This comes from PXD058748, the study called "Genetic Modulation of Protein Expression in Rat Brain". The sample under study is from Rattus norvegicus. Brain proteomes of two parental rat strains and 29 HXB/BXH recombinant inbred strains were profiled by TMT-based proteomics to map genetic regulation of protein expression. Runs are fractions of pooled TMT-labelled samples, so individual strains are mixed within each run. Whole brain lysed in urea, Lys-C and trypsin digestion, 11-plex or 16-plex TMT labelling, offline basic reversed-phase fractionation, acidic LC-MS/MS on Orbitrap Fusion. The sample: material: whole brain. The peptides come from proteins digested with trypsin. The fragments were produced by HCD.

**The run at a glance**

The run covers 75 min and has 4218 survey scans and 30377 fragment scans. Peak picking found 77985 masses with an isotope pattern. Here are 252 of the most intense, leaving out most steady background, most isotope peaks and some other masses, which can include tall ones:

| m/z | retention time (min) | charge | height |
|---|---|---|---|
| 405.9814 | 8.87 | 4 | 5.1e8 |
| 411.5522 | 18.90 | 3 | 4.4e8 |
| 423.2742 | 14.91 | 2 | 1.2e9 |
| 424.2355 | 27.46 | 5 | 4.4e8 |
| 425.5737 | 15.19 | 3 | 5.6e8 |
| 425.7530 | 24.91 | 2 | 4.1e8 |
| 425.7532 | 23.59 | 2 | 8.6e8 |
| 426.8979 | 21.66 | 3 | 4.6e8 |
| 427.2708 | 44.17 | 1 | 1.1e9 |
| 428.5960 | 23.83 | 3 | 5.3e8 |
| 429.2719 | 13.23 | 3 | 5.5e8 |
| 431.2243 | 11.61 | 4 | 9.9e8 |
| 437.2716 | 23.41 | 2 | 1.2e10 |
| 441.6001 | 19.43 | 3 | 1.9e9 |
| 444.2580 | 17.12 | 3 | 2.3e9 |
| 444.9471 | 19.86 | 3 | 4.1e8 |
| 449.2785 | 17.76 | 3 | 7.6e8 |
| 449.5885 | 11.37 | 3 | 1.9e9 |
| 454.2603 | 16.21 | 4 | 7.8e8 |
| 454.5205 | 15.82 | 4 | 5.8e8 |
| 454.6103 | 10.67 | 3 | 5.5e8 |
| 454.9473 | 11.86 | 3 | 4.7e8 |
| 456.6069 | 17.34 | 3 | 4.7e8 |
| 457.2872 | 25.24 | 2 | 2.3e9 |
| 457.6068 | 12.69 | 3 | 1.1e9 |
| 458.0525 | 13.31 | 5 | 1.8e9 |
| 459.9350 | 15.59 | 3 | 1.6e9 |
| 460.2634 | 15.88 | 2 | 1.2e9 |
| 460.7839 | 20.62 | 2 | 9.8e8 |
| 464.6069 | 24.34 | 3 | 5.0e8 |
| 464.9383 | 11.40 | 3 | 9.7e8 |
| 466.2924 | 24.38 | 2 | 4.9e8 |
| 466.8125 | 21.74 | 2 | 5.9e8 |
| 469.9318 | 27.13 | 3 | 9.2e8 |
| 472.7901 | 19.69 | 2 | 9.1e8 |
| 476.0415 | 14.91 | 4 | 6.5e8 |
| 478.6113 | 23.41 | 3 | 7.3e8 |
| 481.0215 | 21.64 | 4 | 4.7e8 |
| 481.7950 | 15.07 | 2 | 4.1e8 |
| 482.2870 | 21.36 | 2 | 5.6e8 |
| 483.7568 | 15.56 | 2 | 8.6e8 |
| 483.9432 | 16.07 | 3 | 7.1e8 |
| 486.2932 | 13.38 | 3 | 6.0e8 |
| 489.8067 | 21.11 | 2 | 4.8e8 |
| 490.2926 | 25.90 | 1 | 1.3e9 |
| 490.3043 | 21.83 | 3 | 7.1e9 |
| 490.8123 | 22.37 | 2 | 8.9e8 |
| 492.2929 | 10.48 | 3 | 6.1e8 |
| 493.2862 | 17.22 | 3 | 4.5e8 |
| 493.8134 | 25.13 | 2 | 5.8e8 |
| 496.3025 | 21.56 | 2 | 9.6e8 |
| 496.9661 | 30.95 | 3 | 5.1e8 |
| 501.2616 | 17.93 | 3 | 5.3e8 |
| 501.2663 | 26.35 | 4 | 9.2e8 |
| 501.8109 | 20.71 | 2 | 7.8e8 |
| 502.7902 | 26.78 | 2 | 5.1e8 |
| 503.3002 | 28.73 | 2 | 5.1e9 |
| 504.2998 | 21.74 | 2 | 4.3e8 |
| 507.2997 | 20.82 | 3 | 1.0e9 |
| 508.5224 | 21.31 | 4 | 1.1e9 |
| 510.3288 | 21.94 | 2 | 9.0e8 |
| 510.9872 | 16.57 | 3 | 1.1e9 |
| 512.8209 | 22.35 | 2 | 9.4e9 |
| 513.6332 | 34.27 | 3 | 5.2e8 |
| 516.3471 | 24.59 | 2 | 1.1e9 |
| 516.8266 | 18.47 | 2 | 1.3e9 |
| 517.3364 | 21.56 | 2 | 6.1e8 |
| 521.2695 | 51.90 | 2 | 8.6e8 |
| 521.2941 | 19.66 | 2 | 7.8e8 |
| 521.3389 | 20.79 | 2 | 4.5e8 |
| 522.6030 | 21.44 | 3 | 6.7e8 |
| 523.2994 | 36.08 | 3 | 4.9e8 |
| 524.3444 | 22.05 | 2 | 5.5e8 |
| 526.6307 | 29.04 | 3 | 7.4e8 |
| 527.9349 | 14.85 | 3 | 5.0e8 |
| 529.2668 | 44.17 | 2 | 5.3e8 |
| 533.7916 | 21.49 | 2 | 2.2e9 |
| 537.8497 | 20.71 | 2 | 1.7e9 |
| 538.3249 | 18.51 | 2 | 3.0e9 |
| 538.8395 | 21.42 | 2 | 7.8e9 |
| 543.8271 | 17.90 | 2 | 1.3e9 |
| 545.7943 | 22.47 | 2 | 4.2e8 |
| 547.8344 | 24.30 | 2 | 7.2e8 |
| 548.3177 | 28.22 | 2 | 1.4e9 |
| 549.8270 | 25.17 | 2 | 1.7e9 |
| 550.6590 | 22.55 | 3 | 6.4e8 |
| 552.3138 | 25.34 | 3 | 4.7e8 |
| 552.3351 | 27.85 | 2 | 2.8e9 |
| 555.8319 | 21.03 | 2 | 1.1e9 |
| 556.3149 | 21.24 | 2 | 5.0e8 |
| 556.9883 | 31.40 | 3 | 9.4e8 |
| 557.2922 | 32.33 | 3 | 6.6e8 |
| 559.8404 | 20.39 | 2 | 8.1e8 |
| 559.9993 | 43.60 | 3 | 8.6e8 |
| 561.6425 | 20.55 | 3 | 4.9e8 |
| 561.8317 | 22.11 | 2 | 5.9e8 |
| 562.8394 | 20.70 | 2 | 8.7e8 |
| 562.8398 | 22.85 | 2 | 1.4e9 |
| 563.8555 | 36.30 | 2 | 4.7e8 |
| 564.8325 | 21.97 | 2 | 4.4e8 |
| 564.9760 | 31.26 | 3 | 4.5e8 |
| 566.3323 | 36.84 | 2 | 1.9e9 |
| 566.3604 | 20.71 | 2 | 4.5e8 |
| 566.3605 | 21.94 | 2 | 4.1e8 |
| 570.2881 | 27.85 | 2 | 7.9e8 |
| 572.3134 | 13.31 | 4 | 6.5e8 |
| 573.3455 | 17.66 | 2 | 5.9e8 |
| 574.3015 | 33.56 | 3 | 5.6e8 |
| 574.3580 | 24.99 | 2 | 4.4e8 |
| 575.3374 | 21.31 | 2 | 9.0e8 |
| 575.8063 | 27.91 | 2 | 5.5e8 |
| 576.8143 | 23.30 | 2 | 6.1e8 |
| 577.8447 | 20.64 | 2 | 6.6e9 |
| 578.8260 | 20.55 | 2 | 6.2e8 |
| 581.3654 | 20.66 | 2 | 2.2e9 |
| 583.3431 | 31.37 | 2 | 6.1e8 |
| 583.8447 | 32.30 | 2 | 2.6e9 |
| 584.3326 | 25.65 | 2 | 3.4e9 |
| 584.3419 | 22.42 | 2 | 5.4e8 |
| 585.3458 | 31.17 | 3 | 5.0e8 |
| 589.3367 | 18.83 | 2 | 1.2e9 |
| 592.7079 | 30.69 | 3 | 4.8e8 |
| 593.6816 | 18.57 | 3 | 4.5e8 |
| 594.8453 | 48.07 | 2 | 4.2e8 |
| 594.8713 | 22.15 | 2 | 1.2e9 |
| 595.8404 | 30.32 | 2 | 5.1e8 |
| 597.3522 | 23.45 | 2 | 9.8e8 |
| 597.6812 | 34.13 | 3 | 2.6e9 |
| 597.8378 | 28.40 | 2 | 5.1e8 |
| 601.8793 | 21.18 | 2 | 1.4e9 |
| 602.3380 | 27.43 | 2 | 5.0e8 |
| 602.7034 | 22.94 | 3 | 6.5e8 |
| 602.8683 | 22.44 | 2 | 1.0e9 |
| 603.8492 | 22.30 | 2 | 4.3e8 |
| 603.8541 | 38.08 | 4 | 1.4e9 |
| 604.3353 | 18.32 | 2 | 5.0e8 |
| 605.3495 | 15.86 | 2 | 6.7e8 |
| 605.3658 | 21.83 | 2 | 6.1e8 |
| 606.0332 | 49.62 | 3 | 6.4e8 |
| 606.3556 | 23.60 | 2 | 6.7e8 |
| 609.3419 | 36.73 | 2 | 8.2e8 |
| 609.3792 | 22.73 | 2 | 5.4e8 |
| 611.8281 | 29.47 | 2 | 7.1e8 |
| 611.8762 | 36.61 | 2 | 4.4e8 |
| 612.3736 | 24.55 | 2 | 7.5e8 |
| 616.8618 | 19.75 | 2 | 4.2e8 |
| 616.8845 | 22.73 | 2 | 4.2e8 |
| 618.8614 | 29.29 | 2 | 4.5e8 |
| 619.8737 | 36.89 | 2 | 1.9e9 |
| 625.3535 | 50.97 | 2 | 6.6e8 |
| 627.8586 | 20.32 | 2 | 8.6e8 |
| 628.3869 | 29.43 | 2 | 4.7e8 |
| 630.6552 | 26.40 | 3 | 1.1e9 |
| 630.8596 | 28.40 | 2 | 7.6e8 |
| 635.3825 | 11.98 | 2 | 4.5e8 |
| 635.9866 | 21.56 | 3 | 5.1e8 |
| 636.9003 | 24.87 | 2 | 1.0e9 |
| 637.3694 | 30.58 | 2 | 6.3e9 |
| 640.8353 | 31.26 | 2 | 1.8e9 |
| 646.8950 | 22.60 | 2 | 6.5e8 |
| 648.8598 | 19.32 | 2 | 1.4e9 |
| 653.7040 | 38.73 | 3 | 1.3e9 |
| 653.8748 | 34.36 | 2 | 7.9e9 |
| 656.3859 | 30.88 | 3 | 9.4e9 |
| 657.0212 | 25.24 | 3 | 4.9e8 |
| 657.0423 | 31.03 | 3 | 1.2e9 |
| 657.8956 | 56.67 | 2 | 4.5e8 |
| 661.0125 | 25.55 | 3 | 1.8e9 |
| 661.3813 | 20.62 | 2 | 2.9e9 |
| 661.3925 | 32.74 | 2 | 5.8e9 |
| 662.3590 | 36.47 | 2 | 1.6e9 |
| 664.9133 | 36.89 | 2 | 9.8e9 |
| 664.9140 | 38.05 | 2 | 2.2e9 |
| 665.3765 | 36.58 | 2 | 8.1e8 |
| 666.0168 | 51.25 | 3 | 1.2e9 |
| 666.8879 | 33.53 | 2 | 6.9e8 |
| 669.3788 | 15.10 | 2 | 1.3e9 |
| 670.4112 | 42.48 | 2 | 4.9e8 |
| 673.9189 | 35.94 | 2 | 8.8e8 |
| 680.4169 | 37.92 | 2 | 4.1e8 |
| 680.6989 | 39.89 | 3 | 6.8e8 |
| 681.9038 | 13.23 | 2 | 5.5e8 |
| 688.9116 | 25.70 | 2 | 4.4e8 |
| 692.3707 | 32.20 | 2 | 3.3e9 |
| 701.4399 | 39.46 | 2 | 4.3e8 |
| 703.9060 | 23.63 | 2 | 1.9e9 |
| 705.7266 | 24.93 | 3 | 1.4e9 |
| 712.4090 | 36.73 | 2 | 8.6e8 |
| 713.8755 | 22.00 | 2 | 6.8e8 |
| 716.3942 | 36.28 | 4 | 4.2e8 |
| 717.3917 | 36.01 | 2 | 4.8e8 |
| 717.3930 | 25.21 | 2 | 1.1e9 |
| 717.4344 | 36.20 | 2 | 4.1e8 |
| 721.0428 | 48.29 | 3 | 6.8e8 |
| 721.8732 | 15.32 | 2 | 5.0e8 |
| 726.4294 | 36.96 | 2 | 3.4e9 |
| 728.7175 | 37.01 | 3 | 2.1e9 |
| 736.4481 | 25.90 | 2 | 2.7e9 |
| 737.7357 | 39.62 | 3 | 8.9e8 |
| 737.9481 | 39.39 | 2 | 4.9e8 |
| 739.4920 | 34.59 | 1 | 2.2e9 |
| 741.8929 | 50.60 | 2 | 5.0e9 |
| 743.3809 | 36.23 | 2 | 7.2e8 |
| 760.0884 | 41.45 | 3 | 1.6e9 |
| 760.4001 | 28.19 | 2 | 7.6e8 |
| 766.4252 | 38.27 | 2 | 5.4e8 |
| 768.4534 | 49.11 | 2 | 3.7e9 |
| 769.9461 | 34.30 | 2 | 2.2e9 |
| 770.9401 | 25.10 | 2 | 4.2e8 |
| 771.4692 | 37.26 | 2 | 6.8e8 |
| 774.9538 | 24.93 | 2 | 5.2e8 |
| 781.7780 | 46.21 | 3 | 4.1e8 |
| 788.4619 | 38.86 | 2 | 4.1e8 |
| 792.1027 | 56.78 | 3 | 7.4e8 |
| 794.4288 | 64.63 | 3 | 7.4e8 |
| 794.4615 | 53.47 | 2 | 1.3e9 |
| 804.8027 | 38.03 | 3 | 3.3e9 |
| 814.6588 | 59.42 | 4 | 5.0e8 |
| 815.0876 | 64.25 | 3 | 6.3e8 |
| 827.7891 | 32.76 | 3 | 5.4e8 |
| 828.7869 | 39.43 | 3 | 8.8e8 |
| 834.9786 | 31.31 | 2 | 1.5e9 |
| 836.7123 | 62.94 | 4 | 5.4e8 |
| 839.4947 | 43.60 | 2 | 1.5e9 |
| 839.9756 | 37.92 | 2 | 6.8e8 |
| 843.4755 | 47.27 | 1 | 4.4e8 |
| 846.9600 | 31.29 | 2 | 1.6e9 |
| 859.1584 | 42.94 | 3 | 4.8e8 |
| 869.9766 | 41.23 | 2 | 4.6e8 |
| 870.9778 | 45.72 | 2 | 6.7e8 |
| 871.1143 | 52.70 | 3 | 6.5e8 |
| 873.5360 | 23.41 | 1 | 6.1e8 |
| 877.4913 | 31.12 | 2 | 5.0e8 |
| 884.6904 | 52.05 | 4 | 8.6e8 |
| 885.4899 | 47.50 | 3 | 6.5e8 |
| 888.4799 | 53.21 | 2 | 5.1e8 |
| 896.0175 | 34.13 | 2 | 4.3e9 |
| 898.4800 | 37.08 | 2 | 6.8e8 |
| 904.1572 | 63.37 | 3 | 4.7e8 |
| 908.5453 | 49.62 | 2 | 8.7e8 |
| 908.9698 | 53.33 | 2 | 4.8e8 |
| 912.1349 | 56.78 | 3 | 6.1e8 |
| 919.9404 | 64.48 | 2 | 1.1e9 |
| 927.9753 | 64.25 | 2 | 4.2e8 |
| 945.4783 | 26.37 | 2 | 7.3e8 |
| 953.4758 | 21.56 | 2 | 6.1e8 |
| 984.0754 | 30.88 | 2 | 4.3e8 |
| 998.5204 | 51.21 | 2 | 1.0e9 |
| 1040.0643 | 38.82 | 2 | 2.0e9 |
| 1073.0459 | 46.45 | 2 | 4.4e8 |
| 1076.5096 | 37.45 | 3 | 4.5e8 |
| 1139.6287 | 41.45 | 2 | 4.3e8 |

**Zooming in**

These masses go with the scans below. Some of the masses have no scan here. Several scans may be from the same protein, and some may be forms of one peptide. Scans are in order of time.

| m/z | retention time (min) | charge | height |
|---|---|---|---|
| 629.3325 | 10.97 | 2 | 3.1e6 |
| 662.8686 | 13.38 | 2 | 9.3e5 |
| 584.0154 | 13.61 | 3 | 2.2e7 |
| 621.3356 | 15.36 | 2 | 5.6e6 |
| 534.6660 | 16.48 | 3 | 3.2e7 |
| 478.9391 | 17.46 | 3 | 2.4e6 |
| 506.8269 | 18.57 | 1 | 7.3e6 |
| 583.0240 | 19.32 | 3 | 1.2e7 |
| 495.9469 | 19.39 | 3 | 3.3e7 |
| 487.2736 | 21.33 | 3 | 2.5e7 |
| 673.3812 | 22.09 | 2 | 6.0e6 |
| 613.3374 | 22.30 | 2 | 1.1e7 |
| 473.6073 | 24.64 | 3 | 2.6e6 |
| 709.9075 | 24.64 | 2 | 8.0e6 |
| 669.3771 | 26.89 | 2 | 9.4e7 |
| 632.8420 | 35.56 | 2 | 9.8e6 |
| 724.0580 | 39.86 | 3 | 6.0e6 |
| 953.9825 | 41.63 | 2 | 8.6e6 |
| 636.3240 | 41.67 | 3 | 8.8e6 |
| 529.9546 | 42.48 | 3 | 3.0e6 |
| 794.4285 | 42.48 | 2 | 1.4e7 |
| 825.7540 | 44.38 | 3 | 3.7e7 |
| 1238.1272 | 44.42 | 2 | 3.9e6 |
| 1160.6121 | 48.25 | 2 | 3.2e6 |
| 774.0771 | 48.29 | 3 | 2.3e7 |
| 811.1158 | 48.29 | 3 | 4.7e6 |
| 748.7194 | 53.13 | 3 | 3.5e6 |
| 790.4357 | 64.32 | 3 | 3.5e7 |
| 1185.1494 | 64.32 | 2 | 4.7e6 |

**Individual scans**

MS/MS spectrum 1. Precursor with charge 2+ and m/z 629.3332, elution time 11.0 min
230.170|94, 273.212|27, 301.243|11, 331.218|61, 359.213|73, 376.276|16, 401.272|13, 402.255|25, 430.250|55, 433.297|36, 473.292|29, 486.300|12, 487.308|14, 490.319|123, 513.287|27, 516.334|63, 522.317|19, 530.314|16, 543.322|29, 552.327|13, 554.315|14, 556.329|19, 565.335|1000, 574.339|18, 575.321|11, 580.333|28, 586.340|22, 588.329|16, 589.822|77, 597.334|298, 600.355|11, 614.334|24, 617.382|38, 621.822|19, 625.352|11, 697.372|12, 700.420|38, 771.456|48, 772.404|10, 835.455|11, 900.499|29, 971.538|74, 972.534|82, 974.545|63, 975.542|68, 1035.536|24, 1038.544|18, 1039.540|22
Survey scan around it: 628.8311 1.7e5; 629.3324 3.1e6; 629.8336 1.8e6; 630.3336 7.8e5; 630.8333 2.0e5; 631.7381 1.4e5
Sequences that fit:
* [TMT6plex]-EAM[Oxidation]TM[Oxidation]GK[TMT6plex] [high, 90%]
From: DENN domain containing 10 (Dennd10, A0ABK0LUV8)
Fragment matches:
prec-CH4SO 2+	597.33
whole tag	230.17
b1	359.21
y3-CH4SO	516.33
a1	331.22
b2	430.25
y4-CH4SO	617.38
y2	433.30
y3	580.33
b3-CH4SO	513.29
a2	402.26
b4-CH4SO	614.33
y1	376.28
y6-CH4SO	835.46

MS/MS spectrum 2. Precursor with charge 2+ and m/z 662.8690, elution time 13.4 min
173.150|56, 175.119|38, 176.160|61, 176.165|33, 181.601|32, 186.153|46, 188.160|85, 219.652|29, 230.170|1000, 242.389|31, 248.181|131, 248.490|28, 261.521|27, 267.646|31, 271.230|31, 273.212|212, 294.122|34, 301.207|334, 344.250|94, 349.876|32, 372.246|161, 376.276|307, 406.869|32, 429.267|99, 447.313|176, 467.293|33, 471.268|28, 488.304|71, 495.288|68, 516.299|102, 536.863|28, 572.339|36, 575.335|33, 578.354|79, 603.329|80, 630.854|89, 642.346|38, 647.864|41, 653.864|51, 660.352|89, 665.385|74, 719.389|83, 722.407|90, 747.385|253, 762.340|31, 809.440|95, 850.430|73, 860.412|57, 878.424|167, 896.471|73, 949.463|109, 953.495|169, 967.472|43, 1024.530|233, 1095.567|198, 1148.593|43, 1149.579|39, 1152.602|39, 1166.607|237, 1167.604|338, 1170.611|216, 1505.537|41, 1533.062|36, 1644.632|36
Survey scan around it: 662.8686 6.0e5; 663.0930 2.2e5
Sequences that fit:
* [TMT6plex]-AAGSSGSMAK[TMT6plex] [very high, 99%]
From: Neuron navigator 1 (Nav1, D4A5I4)
Fragment matches:
whole tag	230.17
b1	301.21
y1	376.28
b7	747.39
y9	1024.53
a1	273.21
y2	447.31
y8	953.50
b8	878.42
b2	372.25
b9	949.46
b4	516.30
b3	429.27
y6	809.44
a2	344.25
y5	722.41
b6	660.35
a7	719.39
b5	603.33
y3	578.35
y4	665.39
y7	896.47
a8	850.43
a4	488.30
b8-H2O	860.41
prec-H2O 2+	653.86
b6-H2O	642.35
a5	575.34

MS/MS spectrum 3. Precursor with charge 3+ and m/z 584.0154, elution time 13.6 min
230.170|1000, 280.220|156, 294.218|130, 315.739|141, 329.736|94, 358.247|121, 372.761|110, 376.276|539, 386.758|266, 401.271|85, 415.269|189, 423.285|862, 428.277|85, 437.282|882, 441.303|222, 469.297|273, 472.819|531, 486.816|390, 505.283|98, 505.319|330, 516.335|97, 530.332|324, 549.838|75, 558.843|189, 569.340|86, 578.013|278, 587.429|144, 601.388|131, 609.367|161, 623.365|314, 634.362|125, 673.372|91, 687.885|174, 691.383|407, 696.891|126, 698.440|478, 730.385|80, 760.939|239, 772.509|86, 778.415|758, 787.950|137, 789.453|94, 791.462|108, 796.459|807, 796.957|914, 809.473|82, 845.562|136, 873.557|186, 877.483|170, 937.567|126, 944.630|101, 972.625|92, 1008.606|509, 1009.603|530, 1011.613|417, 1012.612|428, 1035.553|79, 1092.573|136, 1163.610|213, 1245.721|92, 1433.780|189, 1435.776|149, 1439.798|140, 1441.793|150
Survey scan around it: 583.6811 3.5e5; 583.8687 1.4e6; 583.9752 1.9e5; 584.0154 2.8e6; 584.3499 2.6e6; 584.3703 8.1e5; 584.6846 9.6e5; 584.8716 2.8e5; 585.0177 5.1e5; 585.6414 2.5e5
Sequences that fit:
* [TMT6plex]-K[TMT6plex]AGGTVSGEEK[TMT6plex] [very high, 99%]
From: Acylamino-acid-releasing enzyme (Apeh, P13676)
Fragment matches:
whole tag	230.17
b5 2+	437.28
y5	778.42
y1	376.28
y4	691.38
b6 2+	486.82
y2	505.32
b7 2+	530.33
b9 2+	623.37
prec-H2O 3+	578.01
b4 2+	386.76
y10	1163.61
b8 2+	558.84
b5	873.56
b10 2+	687.89
y6	877.48
b1	587.43
a5	845.56
y9	1092.57
b1 2+	294.22
y3	634.36
b3 2+	358.25
a6	944.63
b2 2+	329.74
b6	972.63
b9	1245.72
y4-H2O	673.37
b4	772.51
b5-H2O 2+	428.28
y8	1035.55
b8-H2O 2+	549.84

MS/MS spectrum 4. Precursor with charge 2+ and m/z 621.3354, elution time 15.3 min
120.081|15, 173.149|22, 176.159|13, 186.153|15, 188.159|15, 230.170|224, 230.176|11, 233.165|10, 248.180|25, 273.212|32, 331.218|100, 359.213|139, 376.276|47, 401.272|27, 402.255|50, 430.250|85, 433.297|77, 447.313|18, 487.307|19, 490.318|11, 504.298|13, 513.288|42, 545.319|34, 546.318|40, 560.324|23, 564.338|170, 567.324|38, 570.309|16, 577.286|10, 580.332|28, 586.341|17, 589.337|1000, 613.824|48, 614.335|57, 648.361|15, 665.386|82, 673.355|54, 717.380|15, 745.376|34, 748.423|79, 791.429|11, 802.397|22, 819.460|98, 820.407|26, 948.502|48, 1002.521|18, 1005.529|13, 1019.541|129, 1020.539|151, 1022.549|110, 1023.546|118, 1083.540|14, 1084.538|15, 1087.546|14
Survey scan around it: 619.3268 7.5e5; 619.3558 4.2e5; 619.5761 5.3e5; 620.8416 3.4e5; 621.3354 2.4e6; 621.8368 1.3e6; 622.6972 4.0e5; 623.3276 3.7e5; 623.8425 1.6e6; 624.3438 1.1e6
Relative to scan 1, the neutral mass is about 16.00 Da lighter. Recurring here: scan 1's b1, b2, y1 and y2. Moved by the same mass: scan 1's y3 to 564.34.
Sequences that fit:
* [TMT6plex]-EAM[Oxidation]TMGK[TMT6plex] [very high, 99%]
From: DENN domain containing 10 (Dennd10, A0ABK0LUV8)
Fragment matches:
prec-CH4SO 2+	589.34
whole tag	230.17
y3	564.34
b1	359.21
a1	331.22
y6-CH4SO	819.46
b2	430.25
y4	665.39
y5-CH4SO	748.42
y2	433.30
b4-CH4SO	614.34
a2	402.26
y1	376.28
b3-CH4SO	513.29
b5-CH4SO	745.38
b6-CH4SO	802.40
y4-NH3	648.36
b3	577.29

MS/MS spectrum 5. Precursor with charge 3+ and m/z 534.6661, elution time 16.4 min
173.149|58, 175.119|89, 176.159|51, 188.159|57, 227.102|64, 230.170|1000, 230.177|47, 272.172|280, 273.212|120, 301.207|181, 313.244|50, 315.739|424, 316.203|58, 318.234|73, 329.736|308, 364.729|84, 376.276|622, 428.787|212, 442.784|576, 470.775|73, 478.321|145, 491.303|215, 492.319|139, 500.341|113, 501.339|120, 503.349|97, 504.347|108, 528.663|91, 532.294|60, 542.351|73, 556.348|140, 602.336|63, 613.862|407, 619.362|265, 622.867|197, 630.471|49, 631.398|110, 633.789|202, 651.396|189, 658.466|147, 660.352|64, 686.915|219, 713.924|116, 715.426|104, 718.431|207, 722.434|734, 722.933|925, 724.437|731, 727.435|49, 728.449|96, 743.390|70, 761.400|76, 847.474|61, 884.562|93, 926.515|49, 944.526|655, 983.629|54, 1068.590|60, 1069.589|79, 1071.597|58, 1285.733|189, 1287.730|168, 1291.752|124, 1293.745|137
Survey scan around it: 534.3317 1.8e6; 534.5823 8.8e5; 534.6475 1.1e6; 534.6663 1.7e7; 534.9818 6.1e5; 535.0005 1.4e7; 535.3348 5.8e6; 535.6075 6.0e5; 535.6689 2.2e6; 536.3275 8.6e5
Sequences that fit:
* [TMT6plex]-AK[TMT6plex]PEVQDK[TMT6plex] [very high, 99%]
From: Intersectin-1 (Itsn1, Q9WVE9)
Fragment matches:
whole tag	230.17
y6	944.53
y1	376.28
b4 2+	442.78
b7 2+	613.86
b2 2+	329.74
y3	619.36
y2	491.30
y4	718.43
y7 2+	651.40
b1	301.21
b2	658.47
b6 2+	556.35
b5 2+	492.32
a1	273.21
b4	884.56
prec-H2O 3+	528.66
y3-NH3	602.34
y5	847.47
b5	983.63
a2	630.47
y6-H2O	926.52

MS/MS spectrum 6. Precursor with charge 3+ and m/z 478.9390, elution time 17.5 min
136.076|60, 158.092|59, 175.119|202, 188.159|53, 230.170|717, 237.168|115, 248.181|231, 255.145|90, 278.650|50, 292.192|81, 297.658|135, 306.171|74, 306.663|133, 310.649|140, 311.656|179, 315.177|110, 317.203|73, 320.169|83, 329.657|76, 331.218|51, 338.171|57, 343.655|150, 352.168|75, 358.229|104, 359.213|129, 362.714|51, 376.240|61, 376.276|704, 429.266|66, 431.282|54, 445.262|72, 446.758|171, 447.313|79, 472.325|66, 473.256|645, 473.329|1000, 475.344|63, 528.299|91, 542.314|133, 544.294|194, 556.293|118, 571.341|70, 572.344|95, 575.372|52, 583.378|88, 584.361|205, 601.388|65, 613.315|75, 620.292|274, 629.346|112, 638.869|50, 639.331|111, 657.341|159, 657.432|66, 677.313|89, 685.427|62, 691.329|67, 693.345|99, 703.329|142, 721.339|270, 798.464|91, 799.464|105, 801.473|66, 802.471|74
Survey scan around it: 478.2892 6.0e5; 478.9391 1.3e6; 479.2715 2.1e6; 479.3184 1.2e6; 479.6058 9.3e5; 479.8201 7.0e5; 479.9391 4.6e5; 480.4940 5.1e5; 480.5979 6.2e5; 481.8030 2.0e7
Sequences that fit:
* [TMT6plex]-ENM[Oxidation]TLQPK[TMT6plex] [very high, 99%]
From: DNA topoisomerase 2 (Top2b, A0A8I5Y7L4)
Fragment matches:
y2	473.33
whole tag	230.17
y1	376.28
b2	473.26
b3	620.29
b4	721.34
y3-NH3	584.36
b4-CH4SO	657.34
b4-H2O	703.33
b1	359.21
b3-CH4SO	556.29
y2 2+	237.17
a4	693.35
y3-H2O	583.38
a2	445.26
y3	601.39
a1	331.22

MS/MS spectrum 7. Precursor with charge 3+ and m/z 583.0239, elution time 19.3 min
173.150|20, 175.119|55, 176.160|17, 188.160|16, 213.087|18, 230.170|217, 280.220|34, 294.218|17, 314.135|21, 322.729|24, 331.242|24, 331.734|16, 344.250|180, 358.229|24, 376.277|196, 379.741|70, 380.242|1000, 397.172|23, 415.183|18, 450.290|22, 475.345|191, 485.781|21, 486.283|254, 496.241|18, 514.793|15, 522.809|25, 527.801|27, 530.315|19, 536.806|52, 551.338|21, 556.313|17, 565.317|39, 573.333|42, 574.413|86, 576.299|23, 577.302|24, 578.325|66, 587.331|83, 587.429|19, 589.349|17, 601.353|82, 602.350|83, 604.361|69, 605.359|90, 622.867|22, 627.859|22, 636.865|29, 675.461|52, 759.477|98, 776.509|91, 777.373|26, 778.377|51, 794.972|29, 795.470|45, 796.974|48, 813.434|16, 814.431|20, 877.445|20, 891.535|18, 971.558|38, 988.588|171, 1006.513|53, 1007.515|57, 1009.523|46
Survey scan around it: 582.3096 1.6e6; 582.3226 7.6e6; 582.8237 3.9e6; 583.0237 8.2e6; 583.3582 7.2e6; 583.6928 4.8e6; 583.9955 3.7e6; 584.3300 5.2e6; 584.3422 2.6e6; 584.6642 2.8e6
Sequences that fit:
* [TMT6plex]-K[TMT6plex]GDPDTTVVK[TMT6plex] [very high, 99%]
From: DNA topoisomerase 2 (Top2b, A0A8I5Y7L4)
Fragment matches:
b3 2+	380.24
b5 2+	486.28
whole tag	230.17
y1	376.28
y2	475.35
y7	988.59
b3	759.48
y5	776.51
y3	574.41
b7 2+	587.33
b7-H2O 2+	578.33
b6 2+	536.81
y4	675.46
b5	971.56
b8 2+	636.87
b6-H2O 2+	527.80
b2 2+	322.73
b8-H2O 2+	627.86
int(PDT)	314.14
b1	587.43
y6	891.54
int(PDTT)	415.18
int(DP)	213.09
b1 2+	294.22

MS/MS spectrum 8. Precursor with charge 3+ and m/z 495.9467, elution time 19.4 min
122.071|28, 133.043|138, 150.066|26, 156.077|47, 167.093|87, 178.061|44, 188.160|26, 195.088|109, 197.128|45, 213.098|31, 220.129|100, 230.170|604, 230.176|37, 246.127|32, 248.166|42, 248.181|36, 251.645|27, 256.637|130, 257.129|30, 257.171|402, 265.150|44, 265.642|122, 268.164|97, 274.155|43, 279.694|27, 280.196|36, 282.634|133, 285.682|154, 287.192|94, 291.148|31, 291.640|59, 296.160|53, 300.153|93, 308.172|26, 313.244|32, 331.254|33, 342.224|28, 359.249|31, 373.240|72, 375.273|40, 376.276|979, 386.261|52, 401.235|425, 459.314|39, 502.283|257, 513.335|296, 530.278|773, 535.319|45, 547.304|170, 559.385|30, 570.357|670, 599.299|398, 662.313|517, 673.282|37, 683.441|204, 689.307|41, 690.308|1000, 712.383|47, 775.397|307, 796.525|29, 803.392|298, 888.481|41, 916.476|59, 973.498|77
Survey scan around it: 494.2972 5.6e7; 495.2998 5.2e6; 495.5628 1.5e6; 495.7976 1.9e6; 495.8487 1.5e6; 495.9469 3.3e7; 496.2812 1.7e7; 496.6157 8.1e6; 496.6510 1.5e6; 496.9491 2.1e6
Sequences that fit:
* [TMT6plex]-GNEC[Carbamidomethyl]LLGHK[TMT6plex] [very high, 99%]
From: Sortilin-related receptor (Sorl1, P0DSP1)
Fragment matches:
b4	690.31
y1	376.28
b3	530.28
y3	570.36
whole tag	230.17
a4	662.31
b2	401.24
y2 2+	257.17
a5	775.40
b5	803.39
y2	513.34
a3	502.28
y4	683.44
y3 2+	285.68
imm(C(cam))	133.04
int(GH)	195.09
b1	287.19
int(GH-CO)	167.09
b7	973.50
a2	373.24
b6	916.48
a6	888.48
b4-NH3	673.28
y1-NH3	359.25
y5	796.53
y4 2+	342.22
int(LGH)	308.17

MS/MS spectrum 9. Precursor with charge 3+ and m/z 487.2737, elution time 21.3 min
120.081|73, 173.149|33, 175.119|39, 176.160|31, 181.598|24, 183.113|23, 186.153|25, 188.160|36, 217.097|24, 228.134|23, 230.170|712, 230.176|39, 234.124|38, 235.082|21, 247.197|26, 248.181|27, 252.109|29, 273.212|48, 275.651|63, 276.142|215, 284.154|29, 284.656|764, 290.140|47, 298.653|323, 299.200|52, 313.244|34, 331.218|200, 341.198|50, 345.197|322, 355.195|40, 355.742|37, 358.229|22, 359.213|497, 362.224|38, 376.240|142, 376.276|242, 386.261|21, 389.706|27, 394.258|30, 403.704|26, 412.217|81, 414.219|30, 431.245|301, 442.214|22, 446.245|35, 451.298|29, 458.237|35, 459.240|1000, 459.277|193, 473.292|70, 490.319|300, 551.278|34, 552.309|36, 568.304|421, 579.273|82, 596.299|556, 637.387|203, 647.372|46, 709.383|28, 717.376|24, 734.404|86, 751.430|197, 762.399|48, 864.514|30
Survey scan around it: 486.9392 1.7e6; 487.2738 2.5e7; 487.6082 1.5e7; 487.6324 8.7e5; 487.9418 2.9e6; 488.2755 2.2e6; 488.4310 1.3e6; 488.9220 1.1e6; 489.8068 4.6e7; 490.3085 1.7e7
Sequences that fit:
* [TMT6plex]-DNHLNFNK[TMT6plex] [very high, 99%]
From: Intersectin-1 (Itsn1, Q9WVE9)
Fragment matches:
b2	459.24
whole tag	230.17
b3	596.30
a3	568.30
b3 2+	298.65
b1	345.20
a2	431.25
y2	490.32
y1	376.28
y3	637.39
y4	751.43
y4-NH3	734.40
b3-NH3	579.27
b5 2+	412.22
imm(F)	120.08
y2-NH3	473.29
b3-NH3 2+	290.14
b4 2+	355.20
y5	864.51
int(NH)	252.11
b4	709.38
b5-NH3 2+	403.70
int(LN)	228.13
b2-NH3	442.21

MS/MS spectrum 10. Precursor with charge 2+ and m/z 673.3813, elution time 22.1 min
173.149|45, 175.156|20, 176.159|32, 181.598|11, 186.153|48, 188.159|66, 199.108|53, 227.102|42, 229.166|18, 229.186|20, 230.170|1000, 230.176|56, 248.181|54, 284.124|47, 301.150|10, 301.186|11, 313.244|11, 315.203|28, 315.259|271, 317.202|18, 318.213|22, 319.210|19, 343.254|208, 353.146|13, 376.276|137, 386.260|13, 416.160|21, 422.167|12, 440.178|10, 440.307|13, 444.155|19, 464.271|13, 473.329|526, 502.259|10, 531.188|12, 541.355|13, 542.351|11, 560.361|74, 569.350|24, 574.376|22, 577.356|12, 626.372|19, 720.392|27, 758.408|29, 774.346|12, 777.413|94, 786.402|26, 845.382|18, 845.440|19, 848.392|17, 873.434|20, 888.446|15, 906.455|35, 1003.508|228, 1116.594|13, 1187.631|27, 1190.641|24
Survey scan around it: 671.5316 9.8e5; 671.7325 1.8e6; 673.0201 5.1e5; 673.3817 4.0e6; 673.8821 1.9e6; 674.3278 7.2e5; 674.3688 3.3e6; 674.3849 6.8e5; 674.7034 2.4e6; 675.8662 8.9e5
Sequences that fit:
* [TMT6plex]-LPEGC[Carbamidomethyl]SPK[TMT6plex] [very high, 99%]
From: Mitochondrial ribosomal protein S18A (Mrps18a, Q6PDU2)
Fragment matches:
whole tag	230.17
y2	473.33
a1	315.26
y7	1003.51
b1	343.25
y1	376.28
y5	777.41
y3	560.36
int(PE-CO)	199.11
int(PEG)	284.12
int(PE)	227.10
y6	906.46
a5	758.41
y4	720.39
b5	786.40
b3	569.35
b6	873.43
b4	626.37
a6	845.44
int(PEGC[Carbamidomethyl])	444.16
y6-H2O	888.45
a3	541.36
b2	440.31
int(PEGC[Carbamidomethyl]S)	531.19
y3-H2O	542.35
y7 2+	502.26

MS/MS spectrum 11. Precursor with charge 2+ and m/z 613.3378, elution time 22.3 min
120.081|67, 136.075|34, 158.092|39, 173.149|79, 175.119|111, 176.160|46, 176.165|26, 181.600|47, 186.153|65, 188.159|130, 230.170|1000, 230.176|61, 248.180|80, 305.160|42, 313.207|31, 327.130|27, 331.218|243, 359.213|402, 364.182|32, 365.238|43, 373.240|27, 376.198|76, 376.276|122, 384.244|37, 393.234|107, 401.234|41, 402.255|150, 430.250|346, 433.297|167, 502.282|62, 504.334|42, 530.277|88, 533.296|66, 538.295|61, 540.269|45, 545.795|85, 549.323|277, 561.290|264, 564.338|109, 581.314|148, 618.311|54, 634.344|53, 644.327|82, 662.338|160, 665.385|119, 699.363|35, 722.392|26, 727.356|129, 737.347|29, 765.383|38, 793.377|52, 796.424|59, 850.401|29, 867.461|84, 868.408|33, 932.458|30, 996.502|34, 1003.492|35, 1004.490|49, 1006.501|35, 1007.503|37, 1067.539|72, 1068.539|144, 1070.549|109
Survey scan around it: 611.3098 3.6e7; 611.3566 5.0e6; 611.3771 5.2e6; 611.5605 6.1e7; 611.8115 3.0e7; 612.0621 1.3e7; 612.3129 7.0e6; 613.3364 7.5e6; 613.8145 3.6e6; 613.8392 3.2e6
Relative to scan 4, this peptide measures about 16.00 Da lighter. The peaks in common include scan 4's b1, b2, y1, y2, y3 and y4. Shifted by that mass: that scan's b3 to 561.29.
Sequences that fit:
* [TMT6plex]-EAMTMGK[TMT6plex] [very high, 99%]
From: DENN domain containing 10 (Dennd10, A0ABK0LUV8)
Fragment matches:
whole tag	230.17
b1	359.21
b2	430.25
b3	561.29
a1	331.22
y2	433.30
b4	662.34
a2	402.26
y1	376.28
y4	665.39
y3	564.34
y6	867.46
b4-H2O	644.33
a3	533.30
y5	796.42
a4	634.34
b5	793.38
a5	765.38
b6	850.40

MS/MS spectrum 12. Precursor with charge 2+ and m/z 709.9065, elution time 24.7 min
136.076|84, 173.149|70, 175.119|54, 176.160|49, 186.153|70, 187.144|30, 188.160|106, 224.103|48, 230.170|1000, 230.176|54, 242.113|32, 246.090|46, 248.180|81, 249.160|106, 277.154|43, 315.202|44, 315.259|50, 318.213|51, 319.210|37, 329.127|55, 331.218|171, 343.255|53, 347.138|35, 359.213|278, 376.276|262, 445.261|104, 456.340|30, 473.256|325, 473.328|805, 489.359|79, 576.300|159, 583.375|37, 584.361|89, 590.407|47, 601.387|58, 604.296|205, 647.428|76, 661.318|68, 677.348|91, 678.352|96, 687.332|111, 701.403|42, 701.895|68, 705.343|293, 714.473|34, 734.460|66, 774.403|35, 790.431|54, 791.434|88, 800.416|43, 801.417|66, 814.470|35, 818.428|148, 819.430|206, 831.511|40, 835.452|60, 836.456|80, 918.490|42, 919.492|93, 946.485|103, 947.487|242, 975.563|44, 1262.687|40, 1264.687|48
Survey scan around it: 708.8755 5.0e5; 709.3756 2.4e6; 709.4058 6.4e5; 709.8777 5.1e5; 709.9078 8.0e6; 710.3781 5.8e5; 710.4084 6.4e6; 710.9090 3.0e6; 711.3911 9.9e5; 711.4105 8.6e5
Relative to scan 6, the neutral mass is about 16.00 Da lighter. Shared peaks include scan 6's b1, b2, y1, y2 and y3. Moved by the same mass: that scan's b3 to 604.30, b4 to 705.34.
Sequences that fit:
* [TMT6plex]-ENMTLQPK[TMT6plex] [very high, 99%]
From: DNA topoisomerase 2 (Top2b, A0A8I5Y7L4)
Fragment matches:
whole tag	230.17
y2	473.33
b2	473.26
b4	705.34
b1	359.21
y1	376.28
b3	604.30
a1	331.22
a3	576.30
b5	818.43
b4-H2O	687.33
a2	445.26
b6	946.49
a4	677.35
y3-NH3	584.36
y3	601.39
int(NMT-H2O)	329.13
a5	790.43
int(NM)	246.09
b5-H2O	800.42
a6	918.49
y3-H2O	583.38
int(NMT)	347.14
y4	714.47

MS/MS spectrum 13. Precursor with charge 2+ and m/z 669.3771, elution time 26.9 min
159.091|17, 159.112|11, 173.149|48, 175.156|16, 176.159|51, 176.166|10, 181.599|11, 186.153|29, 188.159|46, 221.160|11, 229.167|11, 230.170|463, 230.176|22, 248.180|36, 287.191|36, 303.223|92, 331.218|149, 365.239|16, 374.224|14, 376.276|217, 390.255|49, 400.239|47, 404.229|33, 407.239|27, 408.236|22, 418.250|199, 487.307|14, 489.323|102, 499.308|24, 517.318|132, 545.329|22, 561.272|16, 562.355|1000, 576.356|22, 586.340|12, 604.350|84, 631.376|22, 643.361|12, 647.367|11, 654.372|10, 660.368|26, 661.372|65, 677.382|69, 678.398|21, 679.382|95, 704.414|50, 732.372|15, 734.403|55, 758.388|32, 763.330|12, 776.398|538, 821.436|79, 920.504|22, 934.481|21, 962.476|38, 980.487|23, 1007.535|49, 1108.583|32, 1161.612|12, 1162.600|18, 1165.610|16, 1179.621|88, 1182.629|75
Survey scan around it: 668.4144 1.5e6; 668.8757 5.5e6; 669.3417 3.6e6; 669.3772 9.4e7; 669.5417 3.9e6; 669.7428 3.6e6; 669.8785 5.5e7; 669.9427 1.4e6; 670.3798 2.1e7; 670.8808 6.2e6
Sequences that fit:
* [TMT6plex]-TVSGSDWK[TMT6plex] [low, 60%]
* [TMT6plex]-TSVGDSWK[TMT6plex] [very low, 10%]
Fragment matches for the leading candidate:
y2	562.36
b6	776.40
whole tag	230.17
y1	376.28
b1	331.22
b3	517.32
a3	489.32
a1	303.22
y5	821.44
y3	677.38
b5	661.37
y7	1007.54
b7	962.48
b6-H2O	758.39
prec-H2O 2+	660.37
b3-H2O	499.31
y2-NH3	545.33
a7	934.48
imm(W)	159.09
b5-H2O	643.36

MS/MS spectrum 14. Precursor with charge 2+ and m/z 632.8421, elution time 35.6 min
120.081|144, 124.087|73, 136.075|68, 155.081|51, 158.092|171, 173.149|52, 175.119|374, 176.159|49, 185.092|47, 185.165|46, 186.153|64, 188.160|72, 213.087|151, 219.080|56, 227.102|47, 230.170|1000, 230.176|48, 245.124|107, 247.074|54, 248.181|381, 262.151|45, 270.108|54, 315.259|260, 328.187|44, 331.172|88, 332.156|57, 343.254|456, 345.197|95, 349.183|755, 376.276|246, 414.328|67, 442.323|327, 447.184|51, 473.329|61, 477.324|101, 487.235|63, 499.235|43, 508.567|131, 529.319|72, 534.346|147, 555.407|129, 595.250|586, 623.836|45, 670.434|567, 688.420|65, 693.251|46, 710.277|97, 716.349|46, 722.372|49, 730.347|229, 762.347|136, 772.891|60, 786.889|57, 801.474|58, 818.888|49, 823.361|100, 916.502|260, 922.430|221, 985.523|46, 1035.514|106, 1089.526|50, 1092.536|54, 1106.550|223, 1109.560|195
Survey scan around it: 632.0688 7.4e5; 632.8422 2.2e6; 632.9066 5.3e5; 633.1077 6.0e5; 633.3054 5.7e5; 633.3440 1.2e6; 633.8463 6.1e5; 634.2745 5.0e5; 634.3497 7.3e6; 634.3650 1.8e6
Sequences that fit:
* [TMT6plex]-LVLDMDSSR [very high, 99%]
From: Rho GTPase-activating protein 44 (Arhgap44, F1LQX4)
Fragment matches:
whole tag	230.17
y3	349.18
y5	595.25
b4	670.43
b1	343.25
y1	175.12
b2	442.32
a1	315.26
b6	916.50
y8	922.43
y1-NH3	158.09
b3	555.41
y2-NH3	245.12
y7	823.36
y6	710.28
y3-H2O	331.17
a2	414.33
b5	801.47
y3-NH3	332.16
int(DM-CO)	219.08
int(DM)	247.07
y4-NH3	447.18
y6-NH3	693.25
b7-H2O	985.52
y2	262.15
prec-H2O 2+	623.84
int(VLD)	328.19

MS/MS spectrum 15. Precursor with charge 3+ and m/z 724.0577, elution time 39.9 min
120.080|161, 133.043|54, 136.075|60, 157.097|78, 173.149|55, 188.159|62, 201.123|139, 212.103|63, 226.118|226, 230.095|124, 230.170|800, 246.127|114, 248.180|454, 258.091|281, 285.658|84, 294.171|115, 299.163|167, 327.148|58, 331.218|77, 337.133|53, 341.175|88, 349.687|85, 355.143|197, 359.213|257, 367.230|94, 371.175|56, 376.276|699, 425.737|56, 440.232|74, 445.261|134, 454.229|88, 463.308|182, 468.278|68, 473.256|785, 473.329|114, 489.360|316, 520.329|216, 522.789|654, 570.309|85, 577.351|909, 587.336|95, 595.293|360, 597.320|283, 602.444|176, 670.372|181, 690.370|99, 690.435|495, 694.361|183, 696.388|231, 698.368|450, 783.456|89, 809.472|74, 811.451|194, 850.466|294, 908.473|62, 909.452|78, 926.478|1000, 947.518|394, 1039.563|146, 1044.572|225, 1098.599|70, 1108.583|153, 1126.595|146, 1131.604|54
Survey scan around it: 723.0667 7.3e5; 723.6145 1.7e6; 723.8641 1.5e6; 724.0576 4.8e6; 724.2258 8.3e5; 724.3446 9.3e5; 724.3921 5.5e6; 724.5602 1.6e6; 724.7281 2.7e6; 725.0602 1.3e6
Sequences that fit:
* [TMT6plex]-ENPQLDISPPC[Carbamidomethyl]LGGSK[TMT6plex] [very high, 99%]
From: BolA-like protein 1 (Bola1, A0A8I6AAH7)
Fragment matches:
b6	926.48
y4	577.35
whole tag	230.17
b2	473.26
y1	376.28
y8 2+	522.79
y5	690.44
b4	698.37
y7	947.52
y6	850.47
int(PC[Carbamidomethyl])	258.09
b1	359.21
int(PQ)	226.12
y8	1044.57
y3	520.33
int(PPC[Carbamidomethyl])	355.14
b5	811.45
y2	463.31
a4	670.37
b8-H2O	1108.58
b8	1126.60
b7	1039.56
int(IS)	201.12
a2	445.26
int(PC[Carbamidomethyl]-CO)	230.10
a5	783.46
int(PQLD)	454.23
b3	570.31
b6-NH3	909.45
a1	331.22
a8	1098.60
int(NP)	212.10
b6-H2O	908.47
int(PC[Carbamidomethyl]L)	371.18
y6 2+	425.74
imm(C(cam))	133.04
y9	1131.60

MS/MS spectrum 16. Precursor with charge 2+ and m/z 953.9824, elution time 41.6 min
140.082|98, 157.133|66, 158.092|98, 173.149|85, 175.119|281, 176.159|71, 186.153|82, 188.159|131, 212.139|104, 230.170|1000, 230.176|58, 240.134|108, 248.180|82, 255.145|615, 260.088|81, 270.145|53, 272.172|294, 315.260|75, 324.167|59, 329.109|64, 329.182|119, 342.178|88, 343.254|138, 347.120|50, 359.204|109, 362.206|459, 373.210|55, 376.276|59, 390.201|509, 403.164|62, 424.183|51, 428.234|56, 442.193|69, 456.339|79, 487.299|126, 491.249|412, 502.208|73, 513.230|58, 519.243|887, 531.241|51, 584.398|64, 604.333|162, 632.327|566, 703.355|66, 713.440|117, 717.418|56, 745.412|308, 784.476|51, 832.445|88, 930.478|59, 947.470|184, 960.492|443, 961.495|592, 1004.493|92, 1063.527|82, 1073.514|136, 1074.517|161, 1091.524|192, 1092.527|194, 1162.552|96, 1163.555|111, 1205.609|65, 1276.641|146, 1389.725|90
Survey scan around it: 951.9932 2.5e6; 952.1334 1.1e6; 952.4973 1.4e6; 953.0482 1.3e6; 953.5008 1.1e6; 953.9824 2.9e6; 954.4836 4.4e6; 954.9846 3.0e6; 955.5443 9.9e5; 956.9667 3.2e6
Sequences that fit:
* [TMT6plex]-C[Carbamidomethyl]ELLSDGSLAIC[Carbamidomethyl]SPR [very high, 98%]
From: Acylamino-acid-releasing enzyme (Apeh, P13676)
Fragment matches:
whole tag	230.17
b2	519.24
y2-NH3	255.15
b3	632.33
b1	390.20
a1	362.21
y9	960.49
a2	491.25
b4	745.41
y2	272.17
y1	175.12
b8 13C	1092.53
b8	1091.52
b6	947.47
a3	604.33
b8-H2O 13C	1074.52
b8-H2O	1073.51
int(GSLA)	329.18
y11 13C	1163.56
y3	359.20
y1-NH3	158.09
y11	1162.55
b7	1004.49
y3-NH3	342.18
b5	832.45
a8	1063.53
int(SDG)	260.09
y4-NH3	502.21
y6	703.36
a4	717.42
int(SDGS)	347.12

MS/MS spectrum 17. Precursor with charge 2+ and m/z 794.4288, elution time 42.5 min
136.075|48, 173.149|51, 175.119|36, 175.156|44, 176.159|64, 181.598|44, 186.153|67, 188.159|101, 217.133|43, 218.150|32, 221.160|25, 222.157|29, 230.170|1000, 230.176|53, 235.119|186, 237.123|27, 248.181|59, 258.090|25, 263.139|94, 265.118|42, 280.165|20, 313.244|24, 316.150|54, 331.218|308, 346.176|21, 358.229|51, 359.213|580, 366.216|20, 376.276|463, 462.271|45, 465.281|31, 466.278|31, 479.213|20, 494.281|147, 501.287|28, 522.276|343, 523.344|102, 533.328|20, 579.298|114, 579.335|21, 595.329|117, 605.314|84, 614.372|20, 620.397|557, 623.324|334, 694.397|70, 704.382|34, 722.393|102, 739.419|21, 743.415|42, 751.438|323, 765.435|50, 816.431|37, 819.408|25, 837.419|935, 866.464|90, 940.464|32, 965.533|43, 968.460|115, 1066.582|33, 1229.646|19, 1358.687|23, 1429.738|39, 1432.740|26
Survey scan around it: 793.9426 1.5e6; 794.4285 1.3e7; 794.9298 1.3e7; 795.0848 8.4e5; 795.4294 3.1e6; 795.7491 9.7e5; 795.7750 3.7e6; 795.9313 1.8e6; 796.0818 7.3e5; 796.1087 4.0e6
Sequences that fit:
* [TMT6plex]-EYTVDMPFK[TMT6plex] [very high, 99%]
From: Serpin family B member 9 (Serpinb9, A0A8I6A0T8)
Fragment matches:
whole tag	230.17
b5	837.42
b1	359.21
y3	620.40
y1	376.28
b2	522.28
b3	623.32
y4	751.44
a1	331.22
a2	494.28
a3	595.33
b6	968.46
y2	523.34
b4	722.39
y5	866.46
b3-H2O	605.31
a4	694.40
int(TVD)	316.15
imm(Y)	136.08
y6	965.53
int(YT)	265.12
b4-H2O	704.38
y7	1066.58
a6	940.46
int(YT-CO)	237.12
b5-H2O	819.41
int(YTVD)	479.21
y8	1229.65

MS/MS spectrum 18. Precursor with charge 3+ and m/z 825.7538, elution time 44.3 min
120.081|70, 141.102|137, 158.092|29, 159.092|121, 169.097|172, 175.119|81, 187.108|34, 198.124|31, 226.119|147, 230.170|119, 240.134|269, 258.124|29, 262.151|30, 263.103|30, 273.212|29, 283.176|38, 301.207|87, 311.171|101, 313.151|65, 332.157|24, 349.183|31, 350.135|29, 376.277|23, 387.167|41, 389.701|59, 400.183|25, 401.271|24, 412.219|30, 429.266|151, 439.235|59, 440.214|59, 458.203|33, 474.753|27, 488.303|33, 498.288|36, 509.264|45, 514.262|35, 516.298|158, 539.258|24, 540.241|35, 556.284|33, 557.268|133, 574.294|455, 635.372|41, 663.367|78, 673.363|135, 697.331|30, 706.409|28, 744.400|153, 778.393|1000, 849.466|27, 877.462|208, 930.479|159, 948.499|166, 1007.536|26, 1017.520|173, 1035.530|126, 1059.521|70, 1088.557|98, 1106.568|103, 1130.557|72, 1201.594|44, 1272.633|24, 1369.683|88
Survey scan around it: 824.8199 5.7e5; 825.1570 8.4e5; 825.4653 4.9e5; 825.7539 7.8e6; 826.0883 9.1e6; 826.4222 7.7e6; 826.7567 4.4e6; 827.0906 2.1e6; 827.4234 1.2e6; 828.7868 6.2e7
Sequences that fit:
* [TMT6plex]-AQSFDVASAPAAAEWAVPQSSR [very high, 99%]
From: Intersectin-1 (Itsn1, Q9WVE9)
Fragment matches:
b5	778.39
y5	574.29
int(APA)	240.13
b6	877.46
b8-H2O	1017.52
int(AP)	169.10
b7	948.50
y8	930.48
b3	516.30
y7	744.40
b2	429.27
int(PQ)	226.12
int(AP-CO)	141.10
y6	673.36
y5-NH3	557.27
b8	1035.53
imm(W)	159.09
whole tag	230.17
b9	1106.57
int(APAA)	311.17
b9-H2O	1088.56
y13	1369.68
b1	301.21
y1	175.12
b4	663.37
y10	1130.56
imm(F)	120.08
y9	1059.52
int(PQS)	313.15
int(PAAAE)	440.21
y11	1201.59
a4	635.37
int(AEW)	387.17
b3-H2O	498.29
a3	488.30
y5-H2O	556.28
int(AAEW)	458.20
y3	349.18
int(PQ-CO)	198.12
int(VPQS)	412.22
int(FD)	263.10
y2	262.15
a1	273.21
int(WA)	258.12
int(SFD)	350.14
y1-NH3	158.09
a6	849.47
a8	1007.54
int(PQSS)	400.18
a2	401.27
y3-NH3	332.16
y12	1272.63

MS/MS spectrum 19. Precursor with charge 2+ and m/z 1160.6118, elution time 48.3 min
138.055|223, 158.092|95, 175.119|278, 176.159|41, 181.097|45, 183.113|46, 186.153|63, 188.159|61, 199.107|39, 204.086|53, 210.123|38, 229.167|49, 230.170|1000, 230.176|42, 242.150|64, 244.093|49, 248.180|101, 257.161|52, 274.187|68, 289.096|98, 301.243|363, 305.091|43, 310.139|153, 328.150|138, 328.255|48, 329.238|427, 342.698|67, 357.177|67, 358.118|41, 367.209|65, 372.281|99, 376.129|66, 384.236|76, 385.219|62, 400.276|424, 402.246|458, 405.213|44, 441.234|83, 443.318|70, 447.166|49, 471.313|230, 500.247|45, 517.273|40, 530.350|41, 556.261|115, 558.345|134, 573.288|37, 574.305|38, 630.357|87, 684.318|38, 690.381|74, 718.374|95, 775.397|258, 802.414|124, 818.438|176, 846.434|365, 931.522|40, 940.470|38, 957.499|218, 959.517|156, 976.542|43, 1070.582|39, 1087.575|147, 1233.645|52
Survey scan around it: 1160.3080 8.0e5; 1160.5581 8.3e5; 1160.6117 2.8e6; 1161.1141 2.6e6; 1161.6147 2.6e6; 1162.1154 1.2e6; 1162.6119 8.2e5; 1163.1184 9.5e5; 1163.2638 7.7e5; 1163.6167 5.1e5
Sequences that fit:
* [TMT6plex]-VAASC[Carbamidomethyl]GAIQYIPTELDQVR [very high, 99%]
From: Eukaryotic translation initiation factor 3 subunit M (Eif3m, A6HNV6)
Fragment matches:
whole tag	230.17
y3	402.25
b1	329.24
b2	400.28
b7	846.43
a1	301.24
y1	175.12
b6	775.40
b3	471.31
y8	957.50
a7	818.44
b8	959.52
int(PTE-H2O)	310.14
b9	1087.58
int(PTE)	328.15
b4	558.35
int(PTELD)	556.26
a2	372.28
int(C[Carbamidomethyl]GA)	289.10
y1-NH3	158.09
b5	718.37
y5	630.36
int(IPTE)	441.23
y3-H2O	384.24
a5	690.38
a3	443.32
y2	274.19
int(LDQ)	357.18
int(ASC[Carbamidomethyl]G)	376.13
int(IQ)	242.15
y3-NH3	385.22
y10	1233.65
y2-NH3	257.16
int(DQ)	244.09
int(PT-H2O)	181.10
y4-NH3	500.25
int(IQY)	405.21
int(SC[Carbamidomethyl]G)	305.09
a4	530.35
a8	931.52
y4	517.27
y9	1070.58
int(PT)	199.11
int(PTELDQ)	684.32
y8-NH3	940.47

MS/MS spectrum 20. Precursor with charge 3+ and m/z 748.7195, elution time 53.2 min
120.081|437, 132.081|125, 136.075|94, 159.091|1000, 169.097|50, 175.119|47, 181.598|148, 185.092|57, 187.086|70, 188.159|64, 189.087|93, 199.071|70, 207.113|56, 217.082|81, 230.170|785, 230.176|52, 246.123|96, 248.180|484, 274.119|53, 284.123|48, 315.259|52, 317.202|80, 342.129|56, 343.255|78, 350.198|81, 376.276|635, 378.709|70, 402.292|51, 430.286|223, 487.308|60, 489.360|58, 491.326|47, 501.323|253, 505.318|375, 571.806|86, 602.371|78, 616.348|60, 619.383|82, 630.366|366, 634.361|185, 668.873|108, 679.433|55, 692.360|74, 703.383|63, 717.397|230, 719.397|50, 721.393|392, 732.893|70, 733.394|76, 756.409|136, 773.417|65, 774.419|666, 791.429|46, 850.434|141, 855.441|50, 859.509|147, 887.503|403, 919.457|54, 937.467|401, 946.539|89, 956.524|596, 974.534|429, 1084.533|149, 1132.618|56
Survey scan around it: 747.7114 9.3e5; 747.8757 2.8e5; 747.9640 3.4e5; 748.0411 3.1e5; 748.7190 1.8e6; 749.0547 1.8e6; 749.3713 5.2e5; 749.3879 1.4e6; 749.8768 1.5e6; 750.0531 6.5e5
Sequences that fit:
* [TMT6plex]-SLAESGLSWFSESEEK[TMT6plex] [very high, 99%]
From: Neuron navigator 1 (Nav1, D4A5I4)
Fragment matches:
imm(W)	159.09
whole tag	230.17
b6	774.42
y1	376.28
b8-H2O	956.52
imm(F)	120.08
b8	974.53
b7	887.50
y6	937.47
y4	721.39
y2	505.32
b4	630.37
b3	501.32
b5	717.40
b2	430.29
y3	634.36
y7	1084.53
a7	859.51
y5	850.43
b6-H2O	756.41
int(SW-CO)	246.12
int(ES-CO)	189.09
a8	946.54
int(ES)	217.08
b1	317.20
a4	602.37
int(ES-H2O)	199.07
y4-H2O	703.38
y3-H2O	616.35
y2-H2O	487.31
y6-H2O	919.46
int(SW)	274.12
a2	402.29

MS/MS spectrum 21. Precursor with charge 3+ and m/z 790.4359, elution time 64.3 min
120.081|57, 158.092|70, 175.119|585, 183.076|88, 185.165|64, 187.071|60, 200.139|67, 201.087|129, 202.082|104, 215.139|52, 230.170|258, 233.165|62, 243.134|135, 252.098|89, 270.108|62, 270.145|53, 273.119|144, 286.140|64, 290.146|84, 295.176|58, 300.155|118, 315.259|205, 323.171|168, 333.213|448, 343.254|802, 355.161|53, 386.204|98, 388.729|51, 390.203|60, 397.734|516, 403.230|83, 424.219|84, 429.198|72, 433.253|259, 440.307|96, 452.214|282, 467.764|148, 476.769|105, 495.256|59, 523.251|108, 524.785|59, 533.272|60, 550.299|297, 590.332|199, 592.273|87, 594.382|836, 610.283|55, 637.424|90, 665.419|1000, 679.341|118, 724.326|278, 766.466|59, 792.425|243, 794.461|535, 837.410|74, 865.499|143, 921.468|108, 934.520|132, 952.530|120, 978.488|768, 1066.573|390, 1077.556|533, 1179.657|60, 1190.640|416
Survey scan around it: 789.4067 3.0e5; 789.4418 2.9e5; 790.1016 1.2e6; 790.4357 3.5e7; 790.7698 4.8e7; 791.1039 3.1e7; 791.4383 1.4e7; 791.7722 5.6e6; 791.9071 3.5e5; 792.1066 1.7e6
Sequences that fit:
* [TMT6plex]-IPPGAEASNILVGELEFLDR [very high, 99%]
From: Sodium-driven chloride bicarbonate exchanger (Slc4a10, Q80ZA5)
Fragment matches:
b5	665.42
b4	594.38
b1	343.25
y8	978.49
y1	175.12
b6	794.46
y9	1077.56
y10	1190.64
b9	1066.57
y4	550.30
int(PPGAE)	452.21
whole tag	230.17
y6	792.43
a1	315.26
int(PPGA)	323.17
y2-NH3	273.12
b7	865.50
int(EL)	243.13
b8-H2O	934.52
int(AE)	201.09
b8	952.53
y5	679.34
int(GEL)	300.16
y7	921.47
int(PPGAEA)	523.25
int(SN)	202.08
y3-NH3	386.20
b2	440.31
a5	637.42
int(AE-H2O)	183.08
y2	290.15
y3	403.23
int(GELE)	429.20
y1-NH3	158.09
int(VGE)	286.14
int(LEF)	390.20
b10	1179.66
int(GE)	187.07
y4-NH3	533.27
a6	766.47
imm(F)	120.08
int(PGAE)	355.16
int(EL-CO)	215.14

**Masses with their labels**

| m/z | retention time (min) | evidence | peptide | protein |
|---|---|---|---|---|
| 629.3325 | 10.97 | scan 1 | [TMT6plex]-EAM[Oxidation]TM[Oxidation]GK[TMT6plex] | Dennd10 |
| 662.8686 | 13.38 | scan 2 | [TMT6plex]-AAGSSGSMAK[TMT6plex] | Nav1 |
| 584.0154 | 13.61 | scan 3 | [TMT6plex]-K[TMT6plex]AGGTVSGEEK[TMT6plex] | Apeh |
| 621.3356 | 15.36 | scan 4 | [TMT6plex]-EAM[Oxidation]TMGK[TMT6plex] | Dennd10 |
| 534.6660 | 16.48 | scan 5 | [TMT6plex]-AK[TMT6plex]PEVQDK[TMT6plex] | Itsn1 |
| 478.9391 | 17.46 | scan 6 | [TMT6plex]-ENM[Oxidation]TLQPK[TMT6plex] | Top2b |
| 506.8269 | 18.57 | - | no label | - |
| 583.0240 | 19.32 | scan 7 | [TMT6plex]-K[TMT6plex]GDPDTTVVK[TMT6plex] | Top2b |
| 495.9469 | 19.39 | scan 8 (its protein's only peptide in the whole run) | [TMT6plex]-GNEC[Carbamidomethyl]LLGHK[TMT6plex] | Sorl1 (rests on one peptide) |
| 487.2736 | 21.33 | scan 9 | [TMT6plex]-DNHLNFNK[TMT6plex] | Itsn1 |
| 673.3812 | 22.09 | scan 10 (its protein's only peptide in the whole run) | [TMT6plex]-LPEGC[Carbamidomethyl]SPK[TMT6plex] | Mrps18a (rests on one peptide) |
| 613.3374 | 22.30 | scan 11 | [TMT6plex]-EAMTMGK[TMT6plex] | Dennd10 |
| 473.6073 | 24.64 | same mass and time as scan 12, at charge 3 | [TMT6plex]-ENMTLQPK[TMT6plex] | Top2b |
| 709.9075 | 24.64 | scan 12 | [TMT6plex]-ENMTLQPK[TMT6plex] | Top2b |
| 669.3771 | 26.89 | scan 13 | [TMT6plex]-TVSGSDWK[TMT6plex] (uncertain) | - |
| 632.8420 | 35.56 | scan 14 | [TMT6plex]-LVLDMDSSR | Arhgap44 |
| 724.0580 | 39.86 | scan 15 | [TMT6plex]-ENPQLDISPPC[Carbamidomethyl]LGGSK[TMT6plex] | Bola1 |
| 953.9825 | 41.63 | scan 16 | [TMT6plex]-C[Carbamidomethyl]ELLSDGSLAIC[Carbamidomethyl]SPR | Apeh |
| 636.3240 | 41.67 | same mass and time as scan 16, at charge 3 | [TMT6plex]-C[Carbamidomethyl]ELLSDGSLAIC[Carbamidomethyl]SPR | Apeh |
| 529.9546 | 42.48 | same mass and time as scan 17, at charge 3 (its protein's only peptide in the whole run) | [TMT6plex]-EYTVDMPFK[TMT6plex] | Serpinb9 (rests on one peptide) |
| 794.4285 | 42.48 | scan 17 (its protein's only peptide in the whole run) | [TMT6plex]-EYTVDMPFK[TMT6plex] | Serpinb9 (rests on one peptide) |
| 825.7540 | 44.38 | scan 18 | [TMT6plex]-AQSFDVASAPAAAEWAVPQSSR | Itsn1 |
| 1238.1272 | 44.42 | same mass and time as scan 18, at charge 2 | [TMT6plex]-AQSFDVASAPAAAEWAVPQSSR | Itsn1 |
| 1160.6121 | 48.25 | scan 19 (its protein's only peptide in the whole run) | [TMT6plex]-VAASC[Carbamidomethyl]GAIQYIPTELDQVR | Eif3m (rests on one peptide) |
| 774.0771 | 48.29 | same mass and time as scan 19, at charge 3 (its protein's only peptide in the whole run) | [TMT6plex]-VAASC[Carbamidomethyl]GAIQYIPTELDQVR | Eif3m (rests on one peptide) |
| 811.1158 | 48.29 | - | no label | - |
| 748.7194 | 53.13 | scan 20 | [TMT6plex]-SLAESGLSWFSESEEK[TMT6plex] | Nav1 |
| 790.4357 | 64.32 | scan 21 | [TMT6plex]-IPPGAEASNILVGELEFLDR | Slc4a10 |
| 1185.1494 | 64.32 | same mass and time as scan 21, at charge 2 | [TMT6plex]-IPPGAEASNILVGELEFLDR | Slc4a10 |

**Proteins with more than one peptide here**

- Scans 2 and 20: 2 peptides of Neuron navigator 1 (Nav1, D4A5I4). These scans cover residues 329-338 and 744-759 of its 2152 residues.
- Scans 3 and 16: 2 peptides of Acylamino-acid-releasing enzyme (Apeh, P13676). These scans cover residues 108-118 and 292-306 of its 732 residues.
- Scans 5, 9 and 18: 3 peptides of Intersectin-1 (Itsn1, Q9WVE9). These scans cover residues 201-222, 695-702 and 921-928 of its 1713 residues.
- Scans 6, 7 and 12: 2 peptides of DNA topoisomerase 2 (Top2b, A0A8I5Y7L4). These scans cover residues 388-395 and 1250-1259 of its 1614 residues.